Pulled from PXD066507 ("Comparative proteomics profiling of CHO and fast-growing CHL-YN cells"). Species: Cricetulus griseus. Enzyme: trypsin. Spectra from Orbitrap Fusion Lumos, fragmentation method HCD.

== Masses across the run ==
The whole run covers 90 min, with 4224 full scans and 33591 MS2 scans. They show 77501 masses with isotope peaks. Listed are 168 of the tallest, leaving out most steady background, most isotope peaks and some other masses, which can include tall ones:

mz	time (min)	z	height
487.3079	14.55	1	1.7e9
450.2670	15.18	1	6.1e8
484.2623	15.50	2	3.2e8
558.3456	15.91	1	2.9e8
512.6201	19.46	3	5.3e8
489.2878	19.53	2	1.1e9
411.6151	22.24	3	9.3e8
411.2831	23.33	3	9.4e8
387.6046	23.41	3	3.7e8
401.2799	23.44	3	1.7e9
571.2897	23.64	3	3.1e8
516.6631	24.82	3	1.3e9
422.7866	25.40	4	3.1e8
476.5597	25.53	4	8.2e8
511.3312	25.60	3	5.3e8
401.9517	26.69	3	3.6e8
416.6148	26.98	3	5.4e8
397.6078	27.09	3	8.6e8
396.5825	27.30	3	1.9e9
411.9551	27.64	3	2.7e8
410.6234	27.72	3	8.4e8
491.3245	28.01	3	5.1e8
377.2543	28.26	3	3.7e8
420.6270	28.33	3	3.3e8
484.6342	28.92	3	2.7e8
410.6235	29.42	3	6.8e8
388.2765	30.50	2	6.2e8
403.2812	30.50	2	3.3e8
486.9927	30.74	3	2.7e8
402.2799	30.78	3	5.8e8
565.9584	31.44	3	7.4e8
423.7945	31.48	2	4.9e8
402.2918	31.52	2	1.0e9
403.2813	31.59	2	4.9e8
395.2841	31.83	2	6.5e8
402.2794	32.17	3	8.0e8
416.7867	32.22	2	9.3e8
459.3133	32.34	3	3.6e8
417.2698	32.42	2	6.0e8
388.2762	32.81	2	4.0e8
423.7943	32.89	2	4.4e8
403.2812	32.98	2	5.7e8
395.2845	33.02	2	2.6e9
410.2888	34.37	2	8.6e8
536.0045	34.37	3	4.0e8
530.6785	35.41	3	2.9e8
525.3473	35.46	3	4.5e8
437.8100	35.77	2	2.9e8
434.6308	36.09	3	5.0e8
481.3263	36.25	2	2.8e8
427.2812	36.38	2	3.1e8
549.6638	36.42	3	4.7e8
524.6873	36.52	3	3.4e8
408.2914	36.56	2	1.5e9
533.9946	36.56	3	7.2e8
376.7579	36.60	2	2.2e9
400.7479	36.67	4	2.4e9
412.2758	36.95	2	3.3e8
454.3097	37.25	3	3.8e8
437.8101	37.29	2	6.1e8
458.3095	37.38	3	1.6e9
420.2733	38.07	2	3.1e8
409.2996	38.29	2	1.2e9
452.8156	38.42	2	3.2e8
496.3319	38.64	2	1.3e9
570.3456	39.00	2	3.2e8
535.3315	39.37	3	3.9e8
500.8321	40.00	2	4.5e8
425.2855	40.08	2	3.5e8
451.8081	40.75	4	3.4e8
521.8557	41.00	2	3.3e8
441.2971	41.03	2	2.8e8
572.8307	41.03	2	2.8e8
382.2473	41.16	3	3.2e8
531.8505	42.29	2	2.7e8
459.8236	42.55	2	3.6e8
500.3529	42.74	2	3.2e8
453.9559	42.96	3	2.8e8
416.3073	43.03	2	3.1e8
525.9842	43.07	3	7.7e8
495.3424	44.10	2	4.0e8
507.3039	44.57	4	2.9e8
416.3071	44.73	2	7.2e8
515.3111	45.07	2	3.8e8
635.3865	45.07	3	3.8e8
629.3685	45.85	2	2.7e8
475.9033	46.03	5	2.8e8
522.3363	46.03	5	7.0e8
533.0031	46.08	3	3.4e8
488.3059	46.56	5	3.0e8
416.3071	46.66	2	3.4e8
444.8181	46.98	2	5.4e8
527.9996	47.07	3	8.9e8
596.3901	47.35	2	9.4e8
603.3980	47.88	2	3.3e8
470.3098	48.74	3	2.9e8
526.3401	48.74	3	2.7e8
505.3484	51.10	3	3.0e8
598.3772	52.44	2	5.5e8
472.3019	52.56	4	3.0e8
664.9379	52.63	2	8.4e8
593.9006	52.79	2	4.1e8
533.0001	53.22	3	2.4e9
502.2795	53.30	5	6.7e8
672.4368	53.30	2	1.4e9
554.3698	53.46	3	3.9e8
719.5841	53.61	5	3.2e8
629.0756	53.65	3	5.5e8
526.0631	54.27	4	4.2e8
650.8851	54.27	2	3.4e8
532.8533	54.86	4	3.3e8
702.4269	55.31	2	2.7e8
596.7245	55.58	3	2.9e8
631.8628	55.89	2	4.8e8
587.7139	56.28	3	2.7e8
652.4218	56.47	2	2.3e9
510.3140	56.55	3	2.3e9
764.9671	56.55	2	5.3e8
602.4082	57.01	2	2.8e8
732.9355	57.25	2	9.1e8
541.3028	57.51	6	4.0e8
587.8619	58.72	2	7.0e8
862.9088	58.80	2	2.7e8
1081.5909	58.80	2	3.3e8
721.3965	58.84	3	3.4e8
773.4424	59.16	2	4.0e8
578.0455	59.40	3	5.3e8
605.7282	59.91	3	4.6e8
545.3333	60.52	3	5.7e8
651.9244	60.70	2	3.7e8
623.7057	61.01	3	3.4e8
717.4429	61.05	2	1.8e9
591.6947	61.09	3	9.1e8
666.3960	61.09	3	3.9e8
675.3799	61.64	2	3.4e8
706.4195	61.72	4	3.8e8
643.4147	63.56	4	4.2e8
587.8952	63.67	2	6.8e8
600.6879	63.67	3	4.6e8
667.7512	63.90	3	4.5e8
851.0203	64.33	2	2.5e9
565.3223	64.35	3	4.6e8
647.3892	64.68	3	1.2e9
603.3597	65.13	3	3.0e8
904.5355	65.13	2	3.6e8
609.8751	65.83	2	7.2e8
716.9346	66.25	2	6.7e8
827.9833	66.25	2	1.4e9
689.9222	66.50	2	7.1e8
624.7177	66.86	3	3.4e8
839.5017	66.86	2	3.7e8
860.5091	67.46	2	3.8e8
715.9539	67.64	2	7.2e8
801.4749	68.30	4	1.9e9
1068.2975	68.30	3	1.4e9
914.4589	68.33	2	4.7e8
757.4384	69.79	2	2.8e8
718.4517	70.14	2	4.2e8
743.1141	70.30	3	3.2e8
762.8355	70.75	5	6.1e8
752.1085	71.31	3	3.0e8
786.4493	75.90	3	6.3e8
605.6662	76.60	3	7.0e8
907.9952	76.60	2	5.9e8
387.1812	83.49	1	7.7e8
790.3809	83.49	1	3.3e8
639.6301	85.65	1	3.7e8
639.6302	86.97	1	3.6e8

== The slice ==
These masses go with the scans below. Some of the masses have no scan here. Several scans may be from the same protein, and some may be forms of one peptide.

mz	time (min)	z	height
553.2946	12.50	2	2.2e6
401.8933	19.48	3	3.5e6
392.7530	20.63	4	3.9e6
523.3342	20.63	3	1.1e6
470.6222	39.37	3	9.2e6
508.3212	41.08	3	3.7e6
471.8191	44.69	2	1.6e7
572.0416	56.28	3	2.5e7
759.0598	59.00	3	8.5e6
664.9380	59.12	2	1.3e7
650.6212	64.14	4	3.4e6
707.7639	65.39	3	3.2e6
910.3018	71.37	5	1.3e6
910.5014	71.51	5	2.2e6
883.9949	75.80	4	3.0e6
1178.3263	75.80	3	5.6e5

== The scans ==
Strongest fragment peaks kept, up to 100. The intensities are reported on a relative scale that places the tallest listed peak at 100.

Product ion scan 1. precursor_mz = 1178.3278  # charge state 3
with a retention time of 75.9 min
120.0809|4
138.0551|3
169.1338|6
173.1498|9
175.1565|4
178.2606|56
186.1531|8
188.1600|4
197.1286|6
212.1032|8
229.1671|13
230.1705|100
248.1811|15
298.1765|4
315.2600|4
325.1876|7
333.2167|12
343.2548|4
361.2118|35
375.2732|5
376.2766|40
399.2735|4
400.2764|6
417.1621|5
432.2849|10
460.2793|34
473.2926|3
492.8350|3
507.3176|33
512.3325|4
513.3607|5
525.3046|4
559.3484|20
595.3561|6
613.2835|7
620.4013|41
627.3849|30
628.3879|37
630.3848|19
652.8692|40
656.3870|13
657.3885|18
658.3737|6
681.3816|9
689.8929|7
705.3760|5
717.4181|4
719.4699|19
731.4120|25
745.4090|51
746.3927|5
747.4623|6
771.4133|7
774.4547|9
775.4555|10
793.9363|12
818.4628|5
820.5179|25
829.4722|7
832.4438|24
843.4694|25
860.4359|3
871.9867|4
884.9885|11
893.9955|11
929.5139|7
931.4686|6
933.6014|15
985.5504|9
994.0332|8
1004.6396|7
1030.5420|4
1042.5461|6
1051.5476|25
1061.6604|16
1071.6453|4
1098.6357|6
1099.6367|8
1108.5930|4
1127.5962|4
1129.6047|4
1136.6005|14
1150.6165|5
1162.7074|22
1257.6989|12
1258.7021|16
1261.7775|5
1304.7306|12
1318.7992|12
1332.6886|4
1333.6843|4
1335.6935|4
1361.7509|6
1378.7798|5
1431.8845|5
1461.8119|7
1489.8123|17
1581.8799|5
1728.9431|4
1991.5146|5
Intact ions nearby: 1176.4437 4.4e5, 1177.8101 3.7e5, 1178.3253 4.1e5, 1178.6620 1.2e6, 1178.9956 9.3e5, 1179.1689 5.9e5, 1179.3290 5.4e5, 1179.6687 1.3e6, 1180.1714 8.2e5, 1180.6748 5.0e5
Leading candidate: (tmt)-MVVASDK(tmt)DGQPVTAEDLGVTGALTVLMK(tmt)
Probability correct: 99%
Next best: none found
Source protein: Monofunctional C1-tetrahydrofolate synthase, mitochondrial (Mthfd1l, G3GU10)
Marked peaks:
169.1338,int PV-CO
197.1286,int PV
230.1705,tag ion
298.1765,int PVT
325.1876,int QPV
333.2167,a1
361.2118,b1
376.2766,y1
417.1621,int TAED
432.2849,a2
460.2793,b2
473.2926,int DK(tmt)
507.3176,y2
559.3484,b3
595.3561,b7^2
613.2835,int PVTAED
620.4013,y3
630.3848,b4
652.8692,b8^2
658.3737,int K(tmt)DGQ
681.3816,b9^2
717.4181,b5
719.4699,y4
745.4090,b10^2
793.9363,b11^2
820.5179,y5
829.4722,y14-H2O^2
832.4438,b6
843.4694,b12^2
884.9885,b13-H2O^2
893.9955,b13^2
929.5139,b14^2
933.6014,y6
994.0332,b15^2
1004.6396,y7
1042.5461,b16-H2O^2
1051.5476,b16^2
1061.6604,y8
1127.5962,b18-H2O^2
1136.6005,b18^2
1162.7074,y9
1261.7775,y10
1304.7306,b8
1318.7992,y11
1361.7509,b9
1431.8845,y12
1461.8119,a10
1489.8123,b10
Likely also present: (tmt)-LGLDFPNLPYLIDGSHK(tmt) [z=2] - b2 400.2764, b3 513.3607, b4 628.3879, y4 657.3885, b5 775.4555, b8 1099.6367, y9 1258.7021

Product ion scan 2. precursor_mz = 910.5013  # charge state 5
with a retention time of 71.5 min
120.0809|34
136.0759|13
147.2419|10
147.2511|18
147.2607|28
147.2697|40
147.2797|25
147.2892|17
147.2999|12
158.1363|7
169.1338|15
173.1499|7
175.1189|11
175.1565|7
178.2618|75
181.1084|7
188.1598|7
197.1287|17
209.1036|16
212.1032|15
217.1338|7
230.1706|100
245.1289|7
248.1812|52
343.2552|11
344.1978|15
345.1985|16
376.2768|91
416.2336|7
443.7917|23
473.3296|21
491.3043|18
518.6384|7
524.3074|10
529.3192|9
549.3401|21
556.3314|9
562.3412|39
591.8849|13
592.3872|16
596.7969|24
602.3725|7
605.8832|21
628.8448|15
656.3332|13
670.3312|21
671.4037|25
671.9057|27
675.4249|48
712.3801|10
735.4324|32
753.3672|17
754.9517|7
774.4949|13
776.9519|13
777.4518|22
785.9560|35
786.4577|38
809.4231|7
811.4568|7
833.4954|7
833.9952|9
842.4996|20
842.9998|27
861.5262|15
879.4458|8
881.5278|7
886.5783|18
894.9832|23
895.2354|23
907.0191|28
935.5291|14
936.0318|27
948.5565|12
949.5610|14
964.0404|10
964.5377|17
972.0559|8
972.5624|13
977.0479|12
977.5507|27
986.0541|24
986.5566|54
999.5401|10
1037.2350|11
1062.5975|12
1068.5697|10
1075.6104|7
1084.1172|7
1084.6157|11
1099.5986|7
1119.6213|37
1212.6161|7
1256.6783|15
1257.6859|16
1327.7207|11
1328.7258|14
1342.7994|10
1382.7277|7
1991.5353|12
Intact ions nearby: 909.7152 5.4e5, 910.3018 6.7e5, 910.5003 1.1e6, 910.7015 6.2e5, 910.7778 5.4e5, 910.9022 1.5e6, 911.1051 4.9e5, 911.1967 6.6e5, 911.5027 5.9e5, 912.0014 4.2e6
Leading candidate: (tmt)-DAIK(tmt)PNLMQTLEGTPVFVHAGPFANIAHGNSSVLADK(tmt) selected as M+1
Probability correct: 99%
Next best: none found
Source protein: Monofunctional C1-tetrahydrofolate synthase, mitochondrial (Mthfd1l, G3GU10)
Marked peaks:
120.0809,immonium F
169.1338,int PV-CO
181.1084,int HA-CO
197.1287,int PV
209.1036,int HA
212.1032,int PN
217.1338,int PF-CO
230.1706,tag ion
245.1289,int PF
344.1978,int PVF
345.1985,b1
376.2768,y1
416.2336,b2
443.7917,b4^2
491.3043,y2
529.3192,b3
549.3401,b6^2
562.3412,y3
605.8832,b7^2
628.8448,y10^2
671.4037,b8^2
671.9057,b8^2 iso1
675.4249,y4
712.3801,y19^3
735.4324,b9^2
774.4949,y5
776.9519,b10-H2O^2
777.4518,b10-H2O^2 iso1
785.9560,b10^2
786.4577,b10^2 iso1
833.4954,b11-H2O^2
833.9952,b11-H2O^2 iso1
842.4996,b11^2
842.9998,b11^2 iso1
861.5262,y6
886.5783,b4
907.0191,b12^2
935.5291,b13^2
936.0318,b13^2 iso1
948.5565,y7
949.5610,y7 iso1
977.0479,b14-H2O^2
977.5507,b14-NH3^2
986.0541,b14^2
986.5566,b14^2 iso1
999.5401,y18^2
1062.5975,y8
1075.6104,b16-NH3^2
1084.1172,b16^2
1084.6157,b16^2 iso1
1119.6213,y9
1256.6783,y10
1257.6859,y10 iso1
1327.7207,y11
1328.7258,y11 iso1

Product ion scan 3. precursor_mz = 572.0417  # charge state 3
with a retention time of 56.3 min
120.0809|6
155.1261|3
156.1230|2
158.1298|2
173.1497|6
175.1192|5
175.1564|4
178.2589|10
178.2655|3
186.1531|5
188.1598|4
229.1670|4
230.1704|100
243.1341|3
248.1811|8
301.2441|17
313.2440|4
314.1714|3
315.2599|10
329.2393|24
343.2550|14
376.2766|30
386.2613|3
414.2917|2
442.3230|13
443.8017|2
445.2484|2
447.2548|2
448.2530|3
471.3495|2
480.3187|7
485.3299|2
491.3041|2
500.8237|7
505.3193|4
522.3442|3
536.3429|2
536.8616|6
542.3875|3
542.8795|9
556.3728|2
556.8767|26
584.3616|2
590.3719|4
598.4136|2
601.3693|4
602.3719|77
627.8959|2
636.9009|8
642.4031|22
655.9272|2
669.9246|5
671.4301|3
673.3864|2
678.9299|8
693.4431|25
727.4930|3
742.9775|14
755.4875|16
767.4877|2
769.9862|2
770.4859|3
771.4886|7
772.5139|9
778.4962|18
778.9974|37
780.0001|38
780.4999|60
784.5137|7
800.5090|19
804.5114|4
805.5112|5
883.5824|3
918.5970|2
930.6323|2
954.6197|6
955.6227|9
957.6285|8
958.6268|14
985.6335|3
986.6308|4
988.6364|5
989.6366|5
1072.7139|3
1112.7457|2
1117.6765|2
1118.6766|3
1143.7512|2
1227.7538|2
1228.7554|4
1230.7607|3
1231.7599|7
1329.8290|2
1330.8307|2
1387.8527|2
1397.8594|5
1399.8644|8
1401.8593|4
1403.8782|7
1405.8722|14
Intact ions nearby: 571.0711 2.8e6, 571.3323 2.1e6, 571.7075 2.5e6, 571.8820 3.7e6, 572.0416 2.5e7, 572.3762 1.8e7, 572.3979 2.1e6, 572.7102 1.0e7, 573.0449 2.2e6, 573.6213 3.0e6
Leading candidate: (tmt)-VLEALK(tmt)PEK(tmt)
Probability correct: 99%
Next best: none found
Source protein: Monofunctional C1-tetrahydrofolate synthase, mitochondrial (Mthfd1l, G3GU10)
Marked peaks:
230.1704,tag ion
301.2441,a1
314.1714,int LEA
329.2393,b1
376.2766,y1
442.3230,b2
480.3187,y4^2
505.3193,y2
536.8616,y5^2
542.3875,int ALK(tmt)
556.8767,b6^2
584.3616,y3-H2O
602.3719,y3
627.8959,y7-H2O^2
636.9009,y7^2
642.4031,b4
669.9246,b8^2
671.4301,int EALK(tmt)
693.4431,y8^2
727.4930,a5
755.4875,b5
1072.7139,y5
1112.7457,b6
1143.7512,y6

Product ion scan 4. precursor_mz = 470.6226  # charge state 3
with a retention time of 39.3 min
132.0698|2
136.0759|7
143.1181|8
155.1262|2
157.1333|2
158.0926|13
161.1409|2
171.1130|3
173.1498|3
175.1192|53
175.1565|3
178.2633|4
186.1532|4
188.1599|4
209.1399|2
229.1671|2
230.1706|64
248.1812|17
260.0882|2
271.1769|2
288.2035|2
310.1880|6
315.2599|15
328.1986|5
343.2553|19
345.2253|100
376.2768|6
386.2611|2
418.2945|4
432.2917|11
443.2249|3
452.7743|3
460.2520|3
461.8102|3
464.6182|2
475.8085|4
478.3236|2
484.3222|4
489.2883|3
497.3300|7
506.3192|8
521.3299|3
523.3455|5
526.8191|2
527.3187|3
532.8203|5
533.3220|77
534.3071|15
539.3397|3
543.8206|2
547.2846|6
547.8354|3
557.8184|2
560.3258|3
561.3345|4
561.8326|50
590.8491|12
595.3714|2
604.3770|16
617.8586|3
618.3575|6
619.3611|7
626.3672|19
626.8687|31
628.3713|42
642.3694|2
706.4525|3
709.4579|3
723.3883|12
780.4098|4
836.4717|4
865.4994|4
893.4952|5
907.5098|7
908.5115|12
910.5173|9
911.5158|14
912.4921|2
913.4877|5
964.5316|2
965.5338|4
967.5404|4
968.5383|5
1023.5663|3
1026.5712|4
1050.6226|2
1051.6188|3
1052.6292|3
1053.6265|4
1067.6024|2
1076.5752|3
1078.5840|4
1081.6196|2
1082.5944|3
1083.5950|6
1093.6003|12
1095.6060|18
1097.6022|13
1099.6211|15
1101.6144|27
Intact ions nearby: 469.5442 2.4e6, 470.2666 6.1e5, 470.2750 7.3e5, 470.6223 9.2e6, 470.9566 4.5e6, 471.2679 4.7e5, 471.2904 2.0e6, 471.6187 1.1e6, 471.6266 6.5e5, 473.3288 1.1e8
Leading candidate: (tmt)-IYK(tmt)SDGIR
Probability correct: 99%
Next best: none found
Source protein: ADP/ATP translocase (Slc25a5, A0A8C2LJ81)
Marked peaks:
136.0759,immonium Y
143.1181,int GI-CO
158.0926,y1-NH3
171.1130,int GI
175.1192,y1
230.1706,tag ion
260.0882,int SDG
271.1769,y2-NH3
288.2035,y2
315.2599,a1
328.1986,y3-NH3
343.2553,b1
345.2253,y3
432.2917,b3^2
443.2249,y4-NH3
452.7743,y6^2
460.2520,y4
464.6182,p-H2O^3
475.8085,b4^2
478.3236,a2
506.3192,b2
521.3299,int YK(tmt)
533.3220,b5^2
534.3071,y7^2
547.2846,y5
560.3258,int K(tmt)SD
561.8326,b6^2
723.3883,int YK(tmt)SD
1067.6024,y7

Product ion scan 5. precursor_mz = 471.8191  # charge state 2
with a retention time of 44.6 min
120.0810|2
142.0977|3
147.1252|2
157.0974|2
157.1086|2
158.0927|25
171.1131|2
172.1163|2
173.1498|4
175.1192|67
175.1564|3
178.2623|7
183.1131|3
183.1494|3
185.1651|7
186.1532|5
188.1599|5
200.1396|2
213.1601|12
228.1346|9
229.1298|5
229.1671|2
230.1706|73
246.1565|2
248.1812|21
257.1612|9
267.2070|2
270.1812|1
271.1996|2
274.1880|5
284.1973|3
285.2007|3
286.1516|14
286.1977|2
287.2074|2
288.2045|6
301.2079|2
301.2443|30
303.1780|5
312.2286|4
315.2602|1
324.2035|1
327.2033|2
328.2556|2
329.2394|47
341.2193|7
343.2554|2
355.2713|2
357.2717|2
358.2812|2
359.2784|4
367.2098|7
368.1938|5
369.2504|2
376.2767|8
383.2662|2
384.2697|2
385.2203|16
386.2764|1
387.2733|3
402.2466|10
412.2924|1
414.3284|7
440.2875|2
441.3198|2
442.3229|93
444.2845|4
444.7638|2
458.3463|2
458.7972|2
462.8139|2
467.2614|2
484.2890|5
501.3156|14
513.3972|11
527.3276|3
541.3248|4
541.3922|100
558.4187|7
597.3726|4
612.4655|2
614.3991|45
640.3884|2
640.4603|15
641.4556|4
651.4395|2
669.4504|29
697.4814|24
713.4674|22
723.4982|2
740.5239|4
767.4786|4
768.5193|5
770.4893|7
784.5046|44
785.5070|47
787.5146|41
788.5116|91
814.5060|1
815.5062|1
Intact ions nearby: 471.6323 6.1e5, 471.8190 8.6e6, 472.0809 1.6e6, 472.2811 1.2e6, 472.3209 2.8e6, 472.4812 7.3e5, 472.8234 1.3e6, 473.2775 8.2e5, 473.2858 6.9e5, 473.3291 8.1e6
Leading candidate: (tmt)-VLVVGAR
Probability correct: 99%
Next best: none found
Source protein: Monofunctional C1-tetrahydrofolate synthase, mitochondrial (Mthfd1l, G3GU10)
Marked peaks:
157.0974,int VG
157.1086,y1-H2O
158.0927,y1-NH3
175.1192,y1
185.1651,int LV-CO
213.1601,int LV
228.1346,int VGA
229.1298,y2-NH3
230.1706,tag ion
246.1565,y2
286.1516,y3-NH3
301.2443,a1
303.1780,y3
312.2286,int LVV
327.2033,int VVGA
329.2394,b1
369.2504,int LVVG
385.2203,y4-NH3
402.2466,y4
414.3284,a2
442.3229,b2
462.8139,p-H2O^2
484.2890,y5-NH3
501.3156,y5
513.3972,a3
541.3922,b3
597.3726,y6-NH3
612.4655,a4
614.3991,y6
640.4603,b4
697.4814,b5
740.5239,a6
768.5193,b6

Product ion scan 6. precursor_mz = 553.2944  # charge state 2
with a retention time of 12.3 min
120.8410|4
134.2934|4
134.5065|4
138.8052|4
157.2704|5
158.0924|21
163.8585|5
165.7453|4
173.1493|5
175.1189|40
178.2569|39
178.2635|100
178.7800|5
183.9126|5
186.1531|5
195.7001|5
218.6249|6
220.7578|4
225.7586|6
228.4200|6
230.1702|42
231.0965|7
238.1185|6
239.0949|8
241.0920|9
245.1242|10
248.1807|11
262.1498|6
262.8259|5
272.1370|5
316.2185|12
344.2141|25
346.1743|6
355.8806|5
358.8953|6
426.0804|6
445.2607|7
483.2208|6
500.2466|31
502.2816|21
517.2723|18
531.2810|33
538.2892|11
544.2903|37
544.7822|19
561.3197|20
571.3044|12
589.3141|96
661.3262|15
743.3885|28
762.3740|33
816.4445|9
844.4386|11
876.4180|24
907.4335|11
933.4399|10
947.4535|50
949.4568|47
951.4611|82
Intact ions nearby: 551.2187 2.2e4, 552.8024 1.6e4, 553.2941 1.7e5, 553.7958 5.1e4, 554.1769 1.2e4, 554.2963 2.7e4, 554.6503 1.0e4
Leading candidate: (tmt)-NTGSPGTSR
Probability correct: 99%
Next best: none found
Source protein: Receptor-interacting serine/threonine-protein kinase 2 (Ripk2, A0A061IJA8)
Marked peaks:
158.0924,y1-NH3
175.1189,y1
230.1702,tag ion
245.1242,y2-NH3
262.1498,y2
316.2185,a1
344.2141,b1
346.1743,y3-NH3
445.2607,b2
500.2466,y5-NH3
502.2816,b3
517.2723,y5
544.2903,p-H2O^2
544.7822,p-NH3^2
561.3197,a4
571.3044,b4-H2O
589.3141,b4
661.3262,y7
743.3885,b6
762.3740,y8
816.4445,a7
844.4386,b7

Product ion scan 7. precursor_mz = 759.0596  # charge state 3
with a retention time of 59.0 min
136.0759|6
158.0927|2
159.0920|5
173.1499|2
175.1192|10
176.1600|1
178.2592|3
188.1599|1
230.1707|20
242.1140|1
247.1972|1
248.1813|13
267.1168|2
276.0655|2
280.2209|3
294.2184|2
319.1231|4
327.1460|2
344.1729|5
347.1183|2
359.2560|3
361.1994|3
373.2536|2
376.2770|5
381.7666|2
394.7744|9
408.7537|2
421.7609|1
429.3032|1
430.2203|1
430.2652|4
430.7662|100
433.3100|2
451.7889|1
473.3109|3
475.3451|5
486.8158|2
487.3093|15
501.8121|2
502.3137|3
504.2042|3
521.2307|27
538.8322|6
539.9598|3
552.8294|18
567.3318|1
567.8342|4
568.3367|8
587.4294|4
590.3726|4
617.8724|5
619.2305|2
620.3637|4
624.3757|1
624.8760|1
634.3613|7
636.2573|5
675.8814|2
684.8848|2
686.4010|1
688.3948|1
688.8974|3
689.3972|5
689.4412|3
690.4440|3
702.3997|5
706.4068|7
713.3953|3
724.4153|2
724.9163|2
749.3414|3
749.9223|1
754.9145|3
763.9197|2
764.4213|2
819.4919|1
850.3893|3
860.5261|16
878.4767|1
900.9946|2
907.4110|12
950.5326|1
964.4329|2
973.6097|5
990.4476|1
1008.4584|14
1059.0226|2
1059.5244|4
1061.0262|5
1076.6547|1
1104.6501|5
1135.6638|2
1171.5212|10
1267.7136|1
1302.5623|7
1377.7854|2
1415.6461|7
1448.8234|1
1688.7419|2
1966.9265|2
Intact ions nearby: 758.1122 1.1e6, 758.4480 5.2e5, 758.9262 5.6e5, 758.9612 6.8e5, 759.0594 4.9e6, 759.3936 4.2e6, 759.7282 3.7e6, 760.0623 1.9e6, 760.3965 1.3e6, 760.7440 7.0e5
Leading candidate: (tmt)-K(tmt)GTDIMYTGTIDC(cam)WR
Probability correct: 99%
Next best: none found
Source protein: ADP/ATP translocase (Slc25a5, A0A8C2LJ81)
Marked peaks:
136.0759,immonium Y
158.0927,y1-NH3
159.0920,immonium W
175.1192,y1
230.1707,tag ion
276.0655,int DC(cam)
294.2184,b1^2
319.1231,int C(cam)W-CO
344.1729,y2-NH3
347.1183,int C(cam)W
361.1994,y2
373.2536,b3^2
421.7609,b4-H2O^2
430.7662,b4^2
487.3093,b5^2
504.2042,y3-NH3
521.2307,y3
552.8294,b6^2
587.4294,b1
619.2305,y4-NH3
634.3613,b7^2
636.2573,y4
675.8814,b8-H2O^2
684.8848,b8^2
713.3953,b9^2
749.3414,y5
754.9145,b10-H2O^2
763.9197,b10^2
764.4213,b10^2 iso1
850.3893,y6
860.5261,b4
907.4110,y7
973.6097,b5
990.4476,y8-H2O
1008.4584,y8
1076.6547,a6
1104.6501,b6
1171.5212,y9
1267.7136,b7
1302.5623,y10
1415.6461,y11
1688.7419,y14

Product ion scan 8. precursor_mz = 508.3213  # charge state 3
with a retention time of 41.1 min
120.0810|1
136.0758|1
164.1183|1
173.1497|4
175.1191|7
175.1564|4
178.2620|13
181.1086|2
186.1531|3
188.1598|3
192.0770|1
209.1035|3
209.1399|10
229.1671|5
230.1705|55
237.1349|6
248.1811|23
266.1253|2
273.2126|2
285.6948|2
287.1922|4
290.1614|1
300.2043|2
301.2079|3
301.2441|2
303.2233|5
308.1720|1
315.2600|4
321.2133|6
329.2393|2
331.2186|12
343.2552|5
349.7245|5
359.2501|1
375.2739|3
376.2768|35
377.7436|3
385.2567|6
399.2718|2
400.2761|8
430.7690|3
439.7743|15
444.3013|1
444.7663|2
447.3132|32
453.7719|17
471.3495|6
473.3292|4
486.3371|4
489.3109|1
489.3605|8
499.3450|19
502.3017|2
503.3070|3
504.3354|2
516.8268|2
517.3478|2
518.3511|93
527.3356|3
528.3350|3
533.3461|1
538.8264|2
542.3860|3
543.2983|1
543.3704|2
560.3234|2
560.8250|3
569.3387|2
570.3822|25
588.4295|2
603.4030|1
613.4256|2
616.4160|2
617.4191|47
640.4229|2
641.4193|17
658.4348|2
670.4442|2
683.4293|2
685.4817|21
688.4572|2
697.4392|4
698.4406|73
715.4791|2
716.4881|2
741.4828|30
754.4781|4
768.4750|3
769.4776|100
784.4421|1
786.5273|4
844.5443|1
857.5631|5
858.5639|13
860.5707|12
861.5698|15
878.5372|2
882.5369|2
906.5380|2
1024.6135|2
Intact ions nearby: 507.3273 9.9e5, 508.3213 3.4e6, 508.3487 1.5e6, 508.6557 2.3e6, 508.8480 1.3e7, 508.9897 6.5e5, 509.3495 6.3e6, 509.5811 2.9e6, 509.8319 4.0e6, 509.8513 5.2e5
Leading candidate: (tmt)-LGVAAGAHVAAK(tmt)
Probability correct: 99%
Next best: none found
Source protein: Polynucleotide 5'-hydroxyl-kinase NOL9 (A0A8C2QN95)
Marked peaks:
181.1086,int AH-CO
209.1035,int AH
209.1399,int HV-CO
230.1705,tag ion
237.1349,int HV
266.1253,int GAH
308.1720,int AHV
315.2600,a1
343.2552,b1
359.2501,y1-NH3
376.2768,y1
377.7436,y5^2
400.2761,b2
444.7663,b8-H2O^2
447.3132,y2
453.7719,b8^2
471.3495,a3
499.3450,b3
503.3070,b9^2
518.3511,y3
538.8264,b10^2
542.3860,a4
570.3822,b4
613.4256,a5
617.4191,y4
641.4193,b5
670.4442,a6
698.4406,b6
741.4828,a7
754.4781,y5
769.4776,b7
878.5372,a8
882.5369,y7
906.5380,b8
1024.6135,y9

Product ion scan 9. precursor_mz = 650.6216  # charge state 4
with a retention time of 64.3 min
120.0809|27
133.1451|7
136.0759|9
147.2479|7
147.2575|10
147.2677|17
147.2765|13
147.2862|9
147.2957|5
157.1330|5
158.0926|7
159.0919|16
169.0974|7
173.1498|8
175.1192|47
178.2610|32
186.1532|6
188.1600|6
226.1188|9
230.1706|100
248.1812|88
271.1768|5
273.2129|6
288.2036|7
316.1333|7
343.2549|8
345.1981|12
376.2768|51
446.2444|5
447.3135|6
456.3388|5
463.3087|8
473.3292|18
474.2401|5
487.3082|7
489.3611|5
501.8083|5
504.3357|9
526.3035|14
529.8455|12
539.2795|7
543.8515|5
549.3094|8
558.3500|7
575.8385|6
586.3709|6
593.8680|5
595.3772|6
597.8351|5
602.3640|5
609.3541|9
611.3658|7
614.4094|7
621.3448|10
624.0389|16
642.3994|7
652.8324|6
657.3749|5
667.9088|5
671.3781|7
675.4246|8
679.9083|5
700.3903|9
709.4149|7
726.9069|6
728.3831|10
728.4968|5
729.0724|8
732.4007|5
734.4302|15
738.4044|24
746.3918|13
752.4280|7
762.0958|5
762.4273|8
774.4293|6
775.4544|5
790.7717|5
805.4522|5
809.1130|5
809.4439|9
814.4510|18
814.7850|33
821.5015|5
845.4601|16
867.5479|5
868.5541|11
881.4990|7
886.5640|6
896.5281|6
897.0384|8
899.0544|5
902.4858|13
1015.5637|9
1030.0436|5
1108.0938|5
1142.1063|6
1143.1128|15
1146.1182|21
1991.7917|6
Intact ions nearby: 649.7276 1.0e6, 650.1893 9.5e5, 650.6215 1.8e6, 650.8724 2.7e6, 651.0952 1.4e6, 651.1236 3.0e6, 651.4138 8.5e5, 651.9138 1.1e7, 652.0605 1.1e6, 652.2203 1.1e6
Leading candidate: (tmt)-DEGSK(tmt)AFFK(tmt)GAWSNVLR
Probability correct: 99%
Next best: none found
Source protein: ADP/ATP translocase (Slc25a5, A0A8C2LJ81)
Marked peaks:
120.0809,immonium F
158.0926,y1-NH3
159.0919,immonium W
175.1192,y1
230.1706,tag ion
271.1768,y2-NH3
288.2036,y2
345.1981,b1
446.2444,a2
474.2401,b2
609.3541,b11^3
671.3781,b12^3
700.3903,b13^3
709.4149,y15^3
738.4044,b14^3
752.4280,y16^3
774.4293,y6
845.4601,y7
902.4858,y8

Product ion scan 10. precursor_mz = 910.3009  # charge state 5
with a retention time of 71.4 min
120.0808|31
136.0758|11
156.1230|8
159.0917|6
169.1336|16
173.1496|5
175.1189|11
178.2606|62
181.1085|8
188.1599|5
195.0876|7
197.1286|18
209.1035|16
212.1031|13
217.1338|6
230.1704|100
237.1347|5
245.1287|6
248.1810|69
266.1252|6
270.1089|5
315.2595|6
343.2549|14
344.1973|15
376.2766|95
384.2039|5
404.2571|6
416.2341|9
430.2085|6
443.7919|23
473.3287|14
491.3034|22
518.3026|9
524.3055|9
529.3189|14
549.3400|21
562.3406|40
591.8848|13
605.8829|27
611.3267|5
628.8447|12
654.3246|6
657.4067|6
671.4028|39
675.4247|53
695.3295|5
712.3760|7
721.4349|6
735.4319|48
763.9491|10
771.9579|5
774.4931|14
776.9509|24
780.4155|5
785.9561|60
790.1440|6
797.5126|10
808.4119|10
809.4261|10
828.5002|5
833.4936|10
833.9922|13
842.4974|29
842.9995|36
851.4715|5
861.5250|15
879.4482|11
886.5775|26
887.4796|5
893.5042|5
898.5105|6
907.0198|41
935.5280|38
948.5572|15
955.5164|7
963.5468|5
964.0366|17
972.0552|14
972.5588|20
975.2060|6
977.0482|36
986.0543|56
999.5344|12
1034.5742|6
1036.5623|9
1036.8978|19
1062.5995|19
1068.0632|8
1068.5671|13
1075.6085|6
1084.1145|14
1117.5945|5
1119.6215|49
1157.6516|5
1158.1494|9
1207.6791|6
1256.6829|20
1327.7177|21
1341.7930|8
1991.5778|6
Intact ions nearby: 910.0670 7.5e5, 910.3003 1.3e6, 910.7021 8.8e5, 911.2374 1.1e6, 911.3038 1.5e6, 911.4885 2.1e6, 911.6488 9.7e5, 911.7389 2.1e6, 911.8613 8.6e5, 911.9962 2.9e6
Leading candidate: (tmt)-DAIK(tmt)PNLMQTLEGTPVFVHAGPFANIAHGNSSVLADK(tmt)
Probability correct: 99%
Next best: none found
Source protein: Monofunctional C1-tetrahydrofolate synthase, mitochondrial (Mthfd1l, G3GU10)
Marked peaks:
120.0808,immonium F
169.1336,int PV-CO
181.1085,int HA-CO
195.0876,int HG
197.1286,int PV
209.1035,int HA
212.1031,int PN
217.1338,int PF-CO
230.1704,tag ion
237.1347,int VH
245.1287,int PF
266.1252,int HAG
344.1973,int PVF
376.2766,y1
384.2039,int FVH
416.2341,b2
430.2085,int PFAN
443.7919,b4^2
491.3034,y2
529.3189,b3
549.3400,b6^2
562.3406,y3
605.8829,b7^2
628.8447,y10^2
671.4028,b8^2
675.4247,y4
712.3760,y19^3
735.4319,b9^2
774.4931,y5
776.9509,b10-H2O^2
785.9561,b10^2
833.4936,b11-H2O^2
833.9922,b11-NH3^2
842.4974,b11^2
842.9995,b11^2 iso1
861.5250,y6
886.5775,b4
893.5042,b21^3
898.5105,b12-NH3^2
907.0198,b12^2
935.5280,b13^2
948.5572,y7
977.0482,b14-H2O^2
986.0543,b14^2
999.5344,y18^2
1034.5742,b15^2
1036.5623,b25^3
1036.8978,b25^3 iso1
1062.5995,y8
1068.0632,y19^2
1068.5671,y19^2 iso1
1075.6085,b16-NH3^2
1084.1145,b16^2
1117.5945,y20^2
1119.6215,y9
1157.6516,b17^2
1158.1494,b17^2 iso1
1256.6829,y10
1327.7177,y11
1341.7930,b8

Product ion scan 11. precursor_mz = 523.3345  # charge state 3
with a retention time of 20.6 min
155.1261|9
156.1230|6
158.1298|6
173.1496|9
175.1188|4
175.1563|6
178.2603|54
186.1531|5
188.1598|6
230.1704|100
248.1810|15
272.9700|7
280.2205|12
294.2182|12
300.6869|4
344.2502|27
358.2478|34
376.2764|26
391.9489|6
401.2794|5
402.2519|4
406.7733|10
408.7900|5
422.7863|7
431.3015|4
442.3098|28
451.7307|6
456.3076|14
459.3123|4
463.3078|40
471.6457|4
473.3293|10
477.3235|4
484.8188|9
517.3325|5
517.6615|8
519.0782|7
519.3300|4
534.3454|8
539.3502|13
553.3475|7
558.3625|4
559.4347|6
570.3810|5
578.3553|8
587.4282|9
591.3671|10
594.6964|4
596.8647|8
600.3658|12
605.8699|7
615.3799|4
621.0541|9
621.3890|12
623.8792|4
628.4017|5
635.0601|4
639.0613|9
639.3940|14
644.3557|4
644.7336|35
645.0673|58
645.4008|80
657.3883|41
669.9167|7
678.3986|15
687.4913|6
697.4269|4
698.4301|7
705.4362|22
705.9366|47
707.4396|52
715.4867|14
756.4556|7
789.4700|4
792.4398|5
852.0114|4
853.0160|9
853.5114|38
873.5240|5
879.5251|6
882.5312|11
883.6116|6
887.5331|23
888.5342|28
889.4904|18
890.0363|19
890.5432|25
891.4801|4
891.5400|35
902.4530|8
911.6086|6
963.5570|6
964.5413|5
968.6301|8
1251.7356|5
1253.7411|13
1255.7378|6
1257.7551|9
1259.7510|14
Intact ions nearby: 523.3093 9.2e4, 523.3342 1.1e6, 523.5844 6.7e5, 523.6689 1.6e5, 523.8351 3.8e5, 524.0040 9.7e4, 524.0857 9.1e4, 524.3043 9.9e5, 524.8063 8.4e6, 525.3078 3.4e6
Leading candidate: (tmt)-K(tmt)QPVGHSK(tmt)
Probability correct: 99%
Next best: none found
Source protein: ATP synthase mitochondrial F1 complex assembly factor 1 isoform X1 (Atpaf1, A0A9J7FEP6)
Marked peaks:
230.1704,tag ion
294.2182,b1^2
300.6869,y3^2
358.2478,b2^2
376.2764,y1
406.7733,b3^2
456.3076,b4^2
463.3078,y2
484.8188,b5^2
517.3325,p-H2O^3
517.6615,p-NH3^3
553.3475,b6^2
559.4347,a1
587.4282,b1
596.8647,b7^2
600.3658,y3
657.3883,y4
687.4913,a2
715.4867,b2
756.4556,y5
853.5114,y6
883.6116,a4
911.6086,b4
963.5570,y7-H2O
964.5413,y7-NH3
968.6301,b5

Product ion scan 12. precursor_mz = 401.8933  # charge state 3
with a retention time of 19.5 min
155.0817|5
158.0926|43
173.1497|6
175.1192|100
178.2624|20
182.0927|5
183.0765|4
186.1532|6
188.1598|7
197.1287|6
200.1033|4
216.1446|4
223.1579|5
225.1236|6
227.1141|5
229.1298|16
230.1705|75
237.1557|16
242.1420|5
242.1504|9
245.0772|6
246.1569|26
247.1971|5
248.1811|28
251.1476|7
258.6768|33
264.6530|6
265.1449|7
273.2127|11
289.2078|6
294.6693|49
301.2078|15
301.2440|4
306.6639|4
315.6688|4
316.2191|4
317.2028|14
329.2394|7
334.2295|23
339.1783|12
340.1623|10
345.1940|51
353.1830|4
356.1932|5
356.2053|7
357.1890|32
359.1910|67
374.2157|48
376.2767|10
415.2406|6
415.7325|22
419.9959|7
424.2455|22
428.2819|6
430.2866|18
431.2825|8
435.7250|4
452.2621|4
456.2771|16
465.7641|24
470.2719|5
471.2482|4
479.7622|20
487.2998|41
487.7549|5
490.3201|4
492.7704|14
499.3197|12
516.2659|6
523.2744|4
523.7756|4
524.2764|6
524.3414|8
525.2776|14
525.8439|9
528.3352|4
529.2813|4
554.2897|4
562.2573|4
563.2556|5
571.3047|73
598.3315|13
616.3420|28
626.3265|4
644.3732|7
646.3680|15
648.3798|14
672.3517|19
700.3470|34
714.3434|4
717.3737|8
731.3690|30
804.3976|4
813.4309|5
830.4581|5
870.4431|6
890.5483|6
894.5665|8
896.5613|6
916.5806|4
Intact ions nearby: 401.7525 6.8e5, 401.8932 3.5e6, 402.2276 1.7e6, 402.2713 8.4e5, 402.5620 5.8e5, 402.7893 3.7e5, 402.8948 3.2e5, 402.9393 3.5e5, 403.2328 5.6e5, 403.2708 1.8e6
Leading candidate: (tmt)-SRDELQAR
Probability correct: 99%
Next best: none found
Source protein: ubiquitinyl hydrolase 1 (Usp36, A0A8C2MV67)
Marked peaks:
158.0926,y1-NH3
175.1192,y1
200.1033,int QA
229.1298,y2-NH3
230.1705,tag ion
237.1557,b2^2
242.1504,int LQ
245.0772,int DE
246.1569,y2
289.2078,a1
294.6693,b3^2
317.2028,b1
356.2053,y3-H2O
357.1890,y3-NH3
359.1910,b4^2
374.2157,y3
415.7325,b5^2
435.7250,y7-NH3^2
456.2771,b2-NH3
470.2719,y4-NH3
471.2482,b6-NH3^2
479.7622,b6^2
487.2998,y4
571.3047,b3-NH3
598.3315,y5-H2O
616.3420,y5
700.3470,b4-NH3
714.3434,y6-NH3
717.3737,b4
731.3690,y6
813.4309,b5-NH3
830.4581,b5
870.4431,y7-NH3

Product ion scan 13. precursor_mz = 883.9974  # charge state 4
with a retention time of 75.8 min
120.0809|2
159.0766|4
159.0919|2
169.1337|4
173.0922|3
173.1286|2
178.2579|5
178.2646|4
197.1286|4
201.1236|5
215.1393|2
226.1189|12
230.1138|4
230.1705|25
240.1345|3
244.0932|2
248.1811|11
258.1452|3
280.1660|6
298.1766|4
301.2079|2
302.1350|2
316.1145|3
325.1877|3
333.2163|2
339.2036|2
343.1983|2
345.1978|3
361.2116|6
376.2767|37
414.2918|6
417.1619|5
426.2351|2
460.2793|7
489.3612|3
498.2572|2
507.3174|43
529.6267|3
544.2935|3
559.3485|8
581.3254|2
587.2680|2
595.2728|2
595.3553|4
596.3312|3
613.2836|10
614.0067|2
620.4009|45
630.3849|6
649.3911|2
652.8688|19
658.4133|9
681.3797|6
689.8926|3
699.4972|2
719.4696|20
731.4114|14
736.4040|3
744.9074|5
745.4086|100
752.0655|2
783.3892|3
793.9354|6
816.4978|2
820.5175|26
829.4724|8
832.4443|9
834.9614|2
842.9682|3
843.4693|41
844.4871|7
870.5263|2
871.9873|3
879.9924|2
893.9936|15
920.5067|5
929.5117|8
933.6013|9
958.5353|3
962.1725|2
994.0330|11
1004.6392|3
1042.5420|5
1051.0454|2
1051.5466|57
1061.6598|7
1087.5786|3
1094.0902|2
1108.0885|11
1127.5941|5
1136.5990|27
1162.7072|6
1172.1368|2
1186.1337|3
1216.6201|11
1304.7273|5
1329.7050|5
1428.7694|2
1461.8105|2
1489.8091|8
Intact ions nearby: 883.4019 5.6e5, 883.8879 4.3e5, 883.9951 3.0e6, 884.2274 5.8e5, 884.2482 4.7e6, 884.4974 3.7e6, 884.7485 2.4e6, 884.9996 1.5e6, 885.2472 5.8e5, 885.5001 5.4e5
The same neutral mass as scan 1, in a different charge state and at about the same time. Recurring here: that scan's y2, y3, y4, y5, y6, y7, y8 and y9.
Leading candidate: (tmt)-MVVASDK(tmt)DGQPVTAEDLGVTGALTVLMK(tmt)
Probability correct: 99%
Next best: none found
Source protein: Monofunctional C1-tetrahydrofolate synthase, mitochondrial (Mthfd1l, G3GU10)
Marked peaks:
159.0766,int AS
169.1337,int PV-CO
173.0922,int TA
173.1286,int VT-CO
197.1286,int PV
201.1236,int VT
215.1393,int LT
226.1189,int QP
230.1138,int TGA
230.1705,tag ion
240.1345,int VAS-H2O
258.1452,int VAS
280.1660,int PVT-H2O
298.1766,int PVT
302.1350,int TAE
316.1145,int AED
325.1877,int QPV
333.2163,a1
343.1983,int TGAL
361.2116,b1
376.2767,y1
417.1619,int TAED
426.2351,int QPVT
460.2793,b2
498.2572,int PVTAE
507.3174,y2
559.3485,b3
595.3553,b7^2
613.2836,int PVTAED
620.4009,y3
630.3849,b4
652.8688,b8^2
681.3797,b9^2
719.4696,y4
736.4040,b10-H2O^2
745.4086,b10^2
793.9354,b11^2
820.5175,y5
829.4724,y14-H2O^2
832.4443,b6
834.9614,b12-NH3^2
843.4693,b12^2
893.9936,b13^2
920.5067,b14-H2O^2
929.5117,b14^2
933.6013,y6
994.0330,b15^2
1004.6392,y7
1042.5420,b16-H2O^2
1051.5466,b16^2
1061.6598,y8
1108.0885,b17^2
1127.5941,b18-H2O^2
1136.5990,b18^2
1162.7072,y9
1186.1337,b19^2
1304.7273,b8
1461.8105,a10
1489.8091,b10

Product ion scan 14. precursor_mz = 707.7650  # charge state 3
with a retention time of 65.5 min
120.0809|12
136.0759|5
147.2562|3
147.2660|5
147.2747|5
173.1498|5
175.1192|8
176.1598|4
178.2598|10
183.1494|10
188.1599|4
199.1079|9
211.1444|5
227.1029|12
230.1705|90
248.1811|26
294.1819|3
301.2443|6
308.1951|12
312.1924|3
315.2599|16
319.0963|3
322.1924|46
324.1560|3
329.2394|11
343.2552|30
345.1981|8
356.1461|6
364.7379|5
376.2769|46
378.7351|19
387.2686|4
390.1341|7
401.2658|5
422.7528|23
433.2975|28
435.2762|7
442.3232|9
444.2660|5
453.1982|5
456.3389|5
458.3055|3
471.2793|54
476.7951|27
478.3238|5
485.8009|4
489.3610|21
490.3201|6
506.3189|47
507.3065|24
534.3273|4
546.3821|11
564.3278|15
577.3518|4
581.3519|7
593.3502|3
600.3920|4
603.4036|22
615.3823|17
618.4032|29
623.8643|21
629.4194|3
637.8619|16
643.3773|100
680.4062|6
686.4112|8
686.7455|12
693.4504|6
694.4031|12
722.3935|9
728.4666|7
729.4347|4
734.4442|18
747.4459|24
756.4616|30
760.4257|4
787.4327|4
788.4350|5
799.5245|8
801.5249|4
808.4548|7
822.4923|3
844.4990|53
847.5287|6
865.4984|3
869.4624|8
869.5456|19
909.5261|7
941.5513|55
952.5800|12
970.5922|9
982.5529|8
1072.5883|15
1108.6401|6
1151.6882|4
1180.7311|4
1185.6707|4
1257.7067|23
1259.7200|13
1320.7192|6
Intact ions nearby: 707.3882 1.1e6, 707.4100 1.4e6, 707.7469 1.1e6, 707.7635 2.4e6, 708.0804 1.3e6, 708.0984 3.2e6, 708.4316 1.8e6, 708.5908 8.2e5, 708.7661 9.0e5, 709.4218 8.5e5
Leading candidate: (tmt)-LYHILTPLPPEELK(tmt)
Probability correct: 99%
Next best: none found
Source protein: Polynucleotide 5'-hydroxyl-kinase NOL9 (A0A8C2QN95)
Marked peaks:
136.0759,immonium Y
183.1494,int PL-CO
199.1079,int TP
211.1444,int PL
227.1029,int PE
230.1705,tag ion
294.1819,int LTP-H2O
308.1951,int PLP
312.1924,int LTP
315.2599,a1
322.1924,b3^2
324.1560,int PPE
343.2552,b1
356.1461,int PEE
376.2769,y1
378.7351,b4^2
422.7528,y5^2
435.2762,b5^2
453.1982,int PPEE
471.2793,y6^2
476.7951,b6-H2O^2
478.3238,a2
485.8009,b6^2
489.3610,y2
506.3189,b2
534.3273,b7^2
600.3920,y3-H2O
615.3823,a3
618.4032,y3
643.3773,b3
728.4666,a4
729.4347,y4-H2O
747.4459,y4
756.4616,b4
844.4990,y5
869.5456,b5
941.5513,y6
952.5800,b6-H2O
970.5922,b6
1151.6882,y8
1180.7311,b8
Likely also present: (tmt)-LYSEFLGK(tmt) [z=2] - y2 433.2975, y3 546.3821, b3 593.3502, y4 693.4504, b4 722.3935, y5 822.4923, b5 869.4624, y6 909.5261, b6 982.5529, y7 1072.5883

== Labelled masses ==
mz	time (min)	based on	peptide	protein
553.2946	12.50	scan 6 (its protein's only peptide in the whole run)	(tmt)-NTGSPGTSR	Ripk2 (rests on one peptide)
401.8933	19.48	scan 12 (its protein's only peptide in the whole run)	(tmt)-SRDELQAR	Usp36 (rests on one peptide)
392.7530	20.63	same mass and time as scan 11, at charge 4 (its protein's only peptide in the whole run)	(tmt)-K(tmt)QPVGHSK(tmt)	Atpaf1 (rests on one peptide)
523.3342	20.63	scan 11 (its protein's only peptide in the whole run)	(tmt)-K(tmt)QPVGHSK(tmt)	Atpaf1 (rests on one peptide)
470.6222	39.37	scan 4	(tmt)-IYK(tmt)SDGIR	Slc25a5
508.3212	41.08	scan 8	(tmt)-LGVAAGAHVAAK(tmt)	Polynucleotide 5'-hydroxyl-kinase NOL9 (A0A8C2QN95)
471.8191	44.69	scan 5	(tmt)-VLVVGAR	Mthfd1l
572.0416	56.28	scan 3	(tmt)-VLEALK(tmt)PEK(tmt)	Mthfd1l
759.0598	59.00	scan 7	(tmt)-K(tmt)GTDIMYTGTIDC(cam)WR	Slc25a5
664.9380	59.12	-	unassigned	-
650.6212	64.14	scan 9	(tmt)-DEGSK(tmt)AFFK(tmt)GAWSNVLR	Slc25a5
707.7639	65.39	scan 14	(tmt)-LYHILTPLPPEELK(tmt)	Polynucleotide 5'-hydroxyl-kinase NOL9 (A0A8C2QN95)
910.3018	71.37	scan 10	(tmt)-DAIK(tmt)PNLMQTLEGTPVFVHAGPFANIAHGNSSVLADK(tmt)	Mthfd1l
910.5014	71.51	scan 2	(tmt)-DAIK(tmt)PNLMQTLEGTPVFVHAGPFANIAHGNSSVLADK(tmt) selected as M+1	Mthfd1l
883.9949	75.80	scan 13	(tmt)-MVVASDK(tmt)DGQPVTAEDLGVTGALTVLMK(tmt)	Mthfd1l
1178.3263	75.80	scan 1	(tmt)-MVVASDK(tmt)DGQPVTAEDLGVTGALTVLMK(tmt)	Mthfd1l

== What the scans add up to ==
- Scans 1, 2, 3, 5, 10 and 13: 4 peptides of Monofunctional C1-tetrahydrofolate synthase, mitochondrial (Mthfd1l, G3GU10). These scans cover residues 166-174, 220-226 and 629-693 of its 975 residues.
- Scans 4, 7 and 9: 3 peptides of ADP/ATP translocase (Slc25a5, A0A8C2LJ81). These scans cover residues 164-171, 245-259 and 264-280 of its 298 residues.
- Scans 8 and 14: 2 peptides of Polynucleotide 5'-hydroxyl-kinase NOL9 (A0A8C2QN95). These scans cover residues 187-198 and 760-773 of its 836 residues.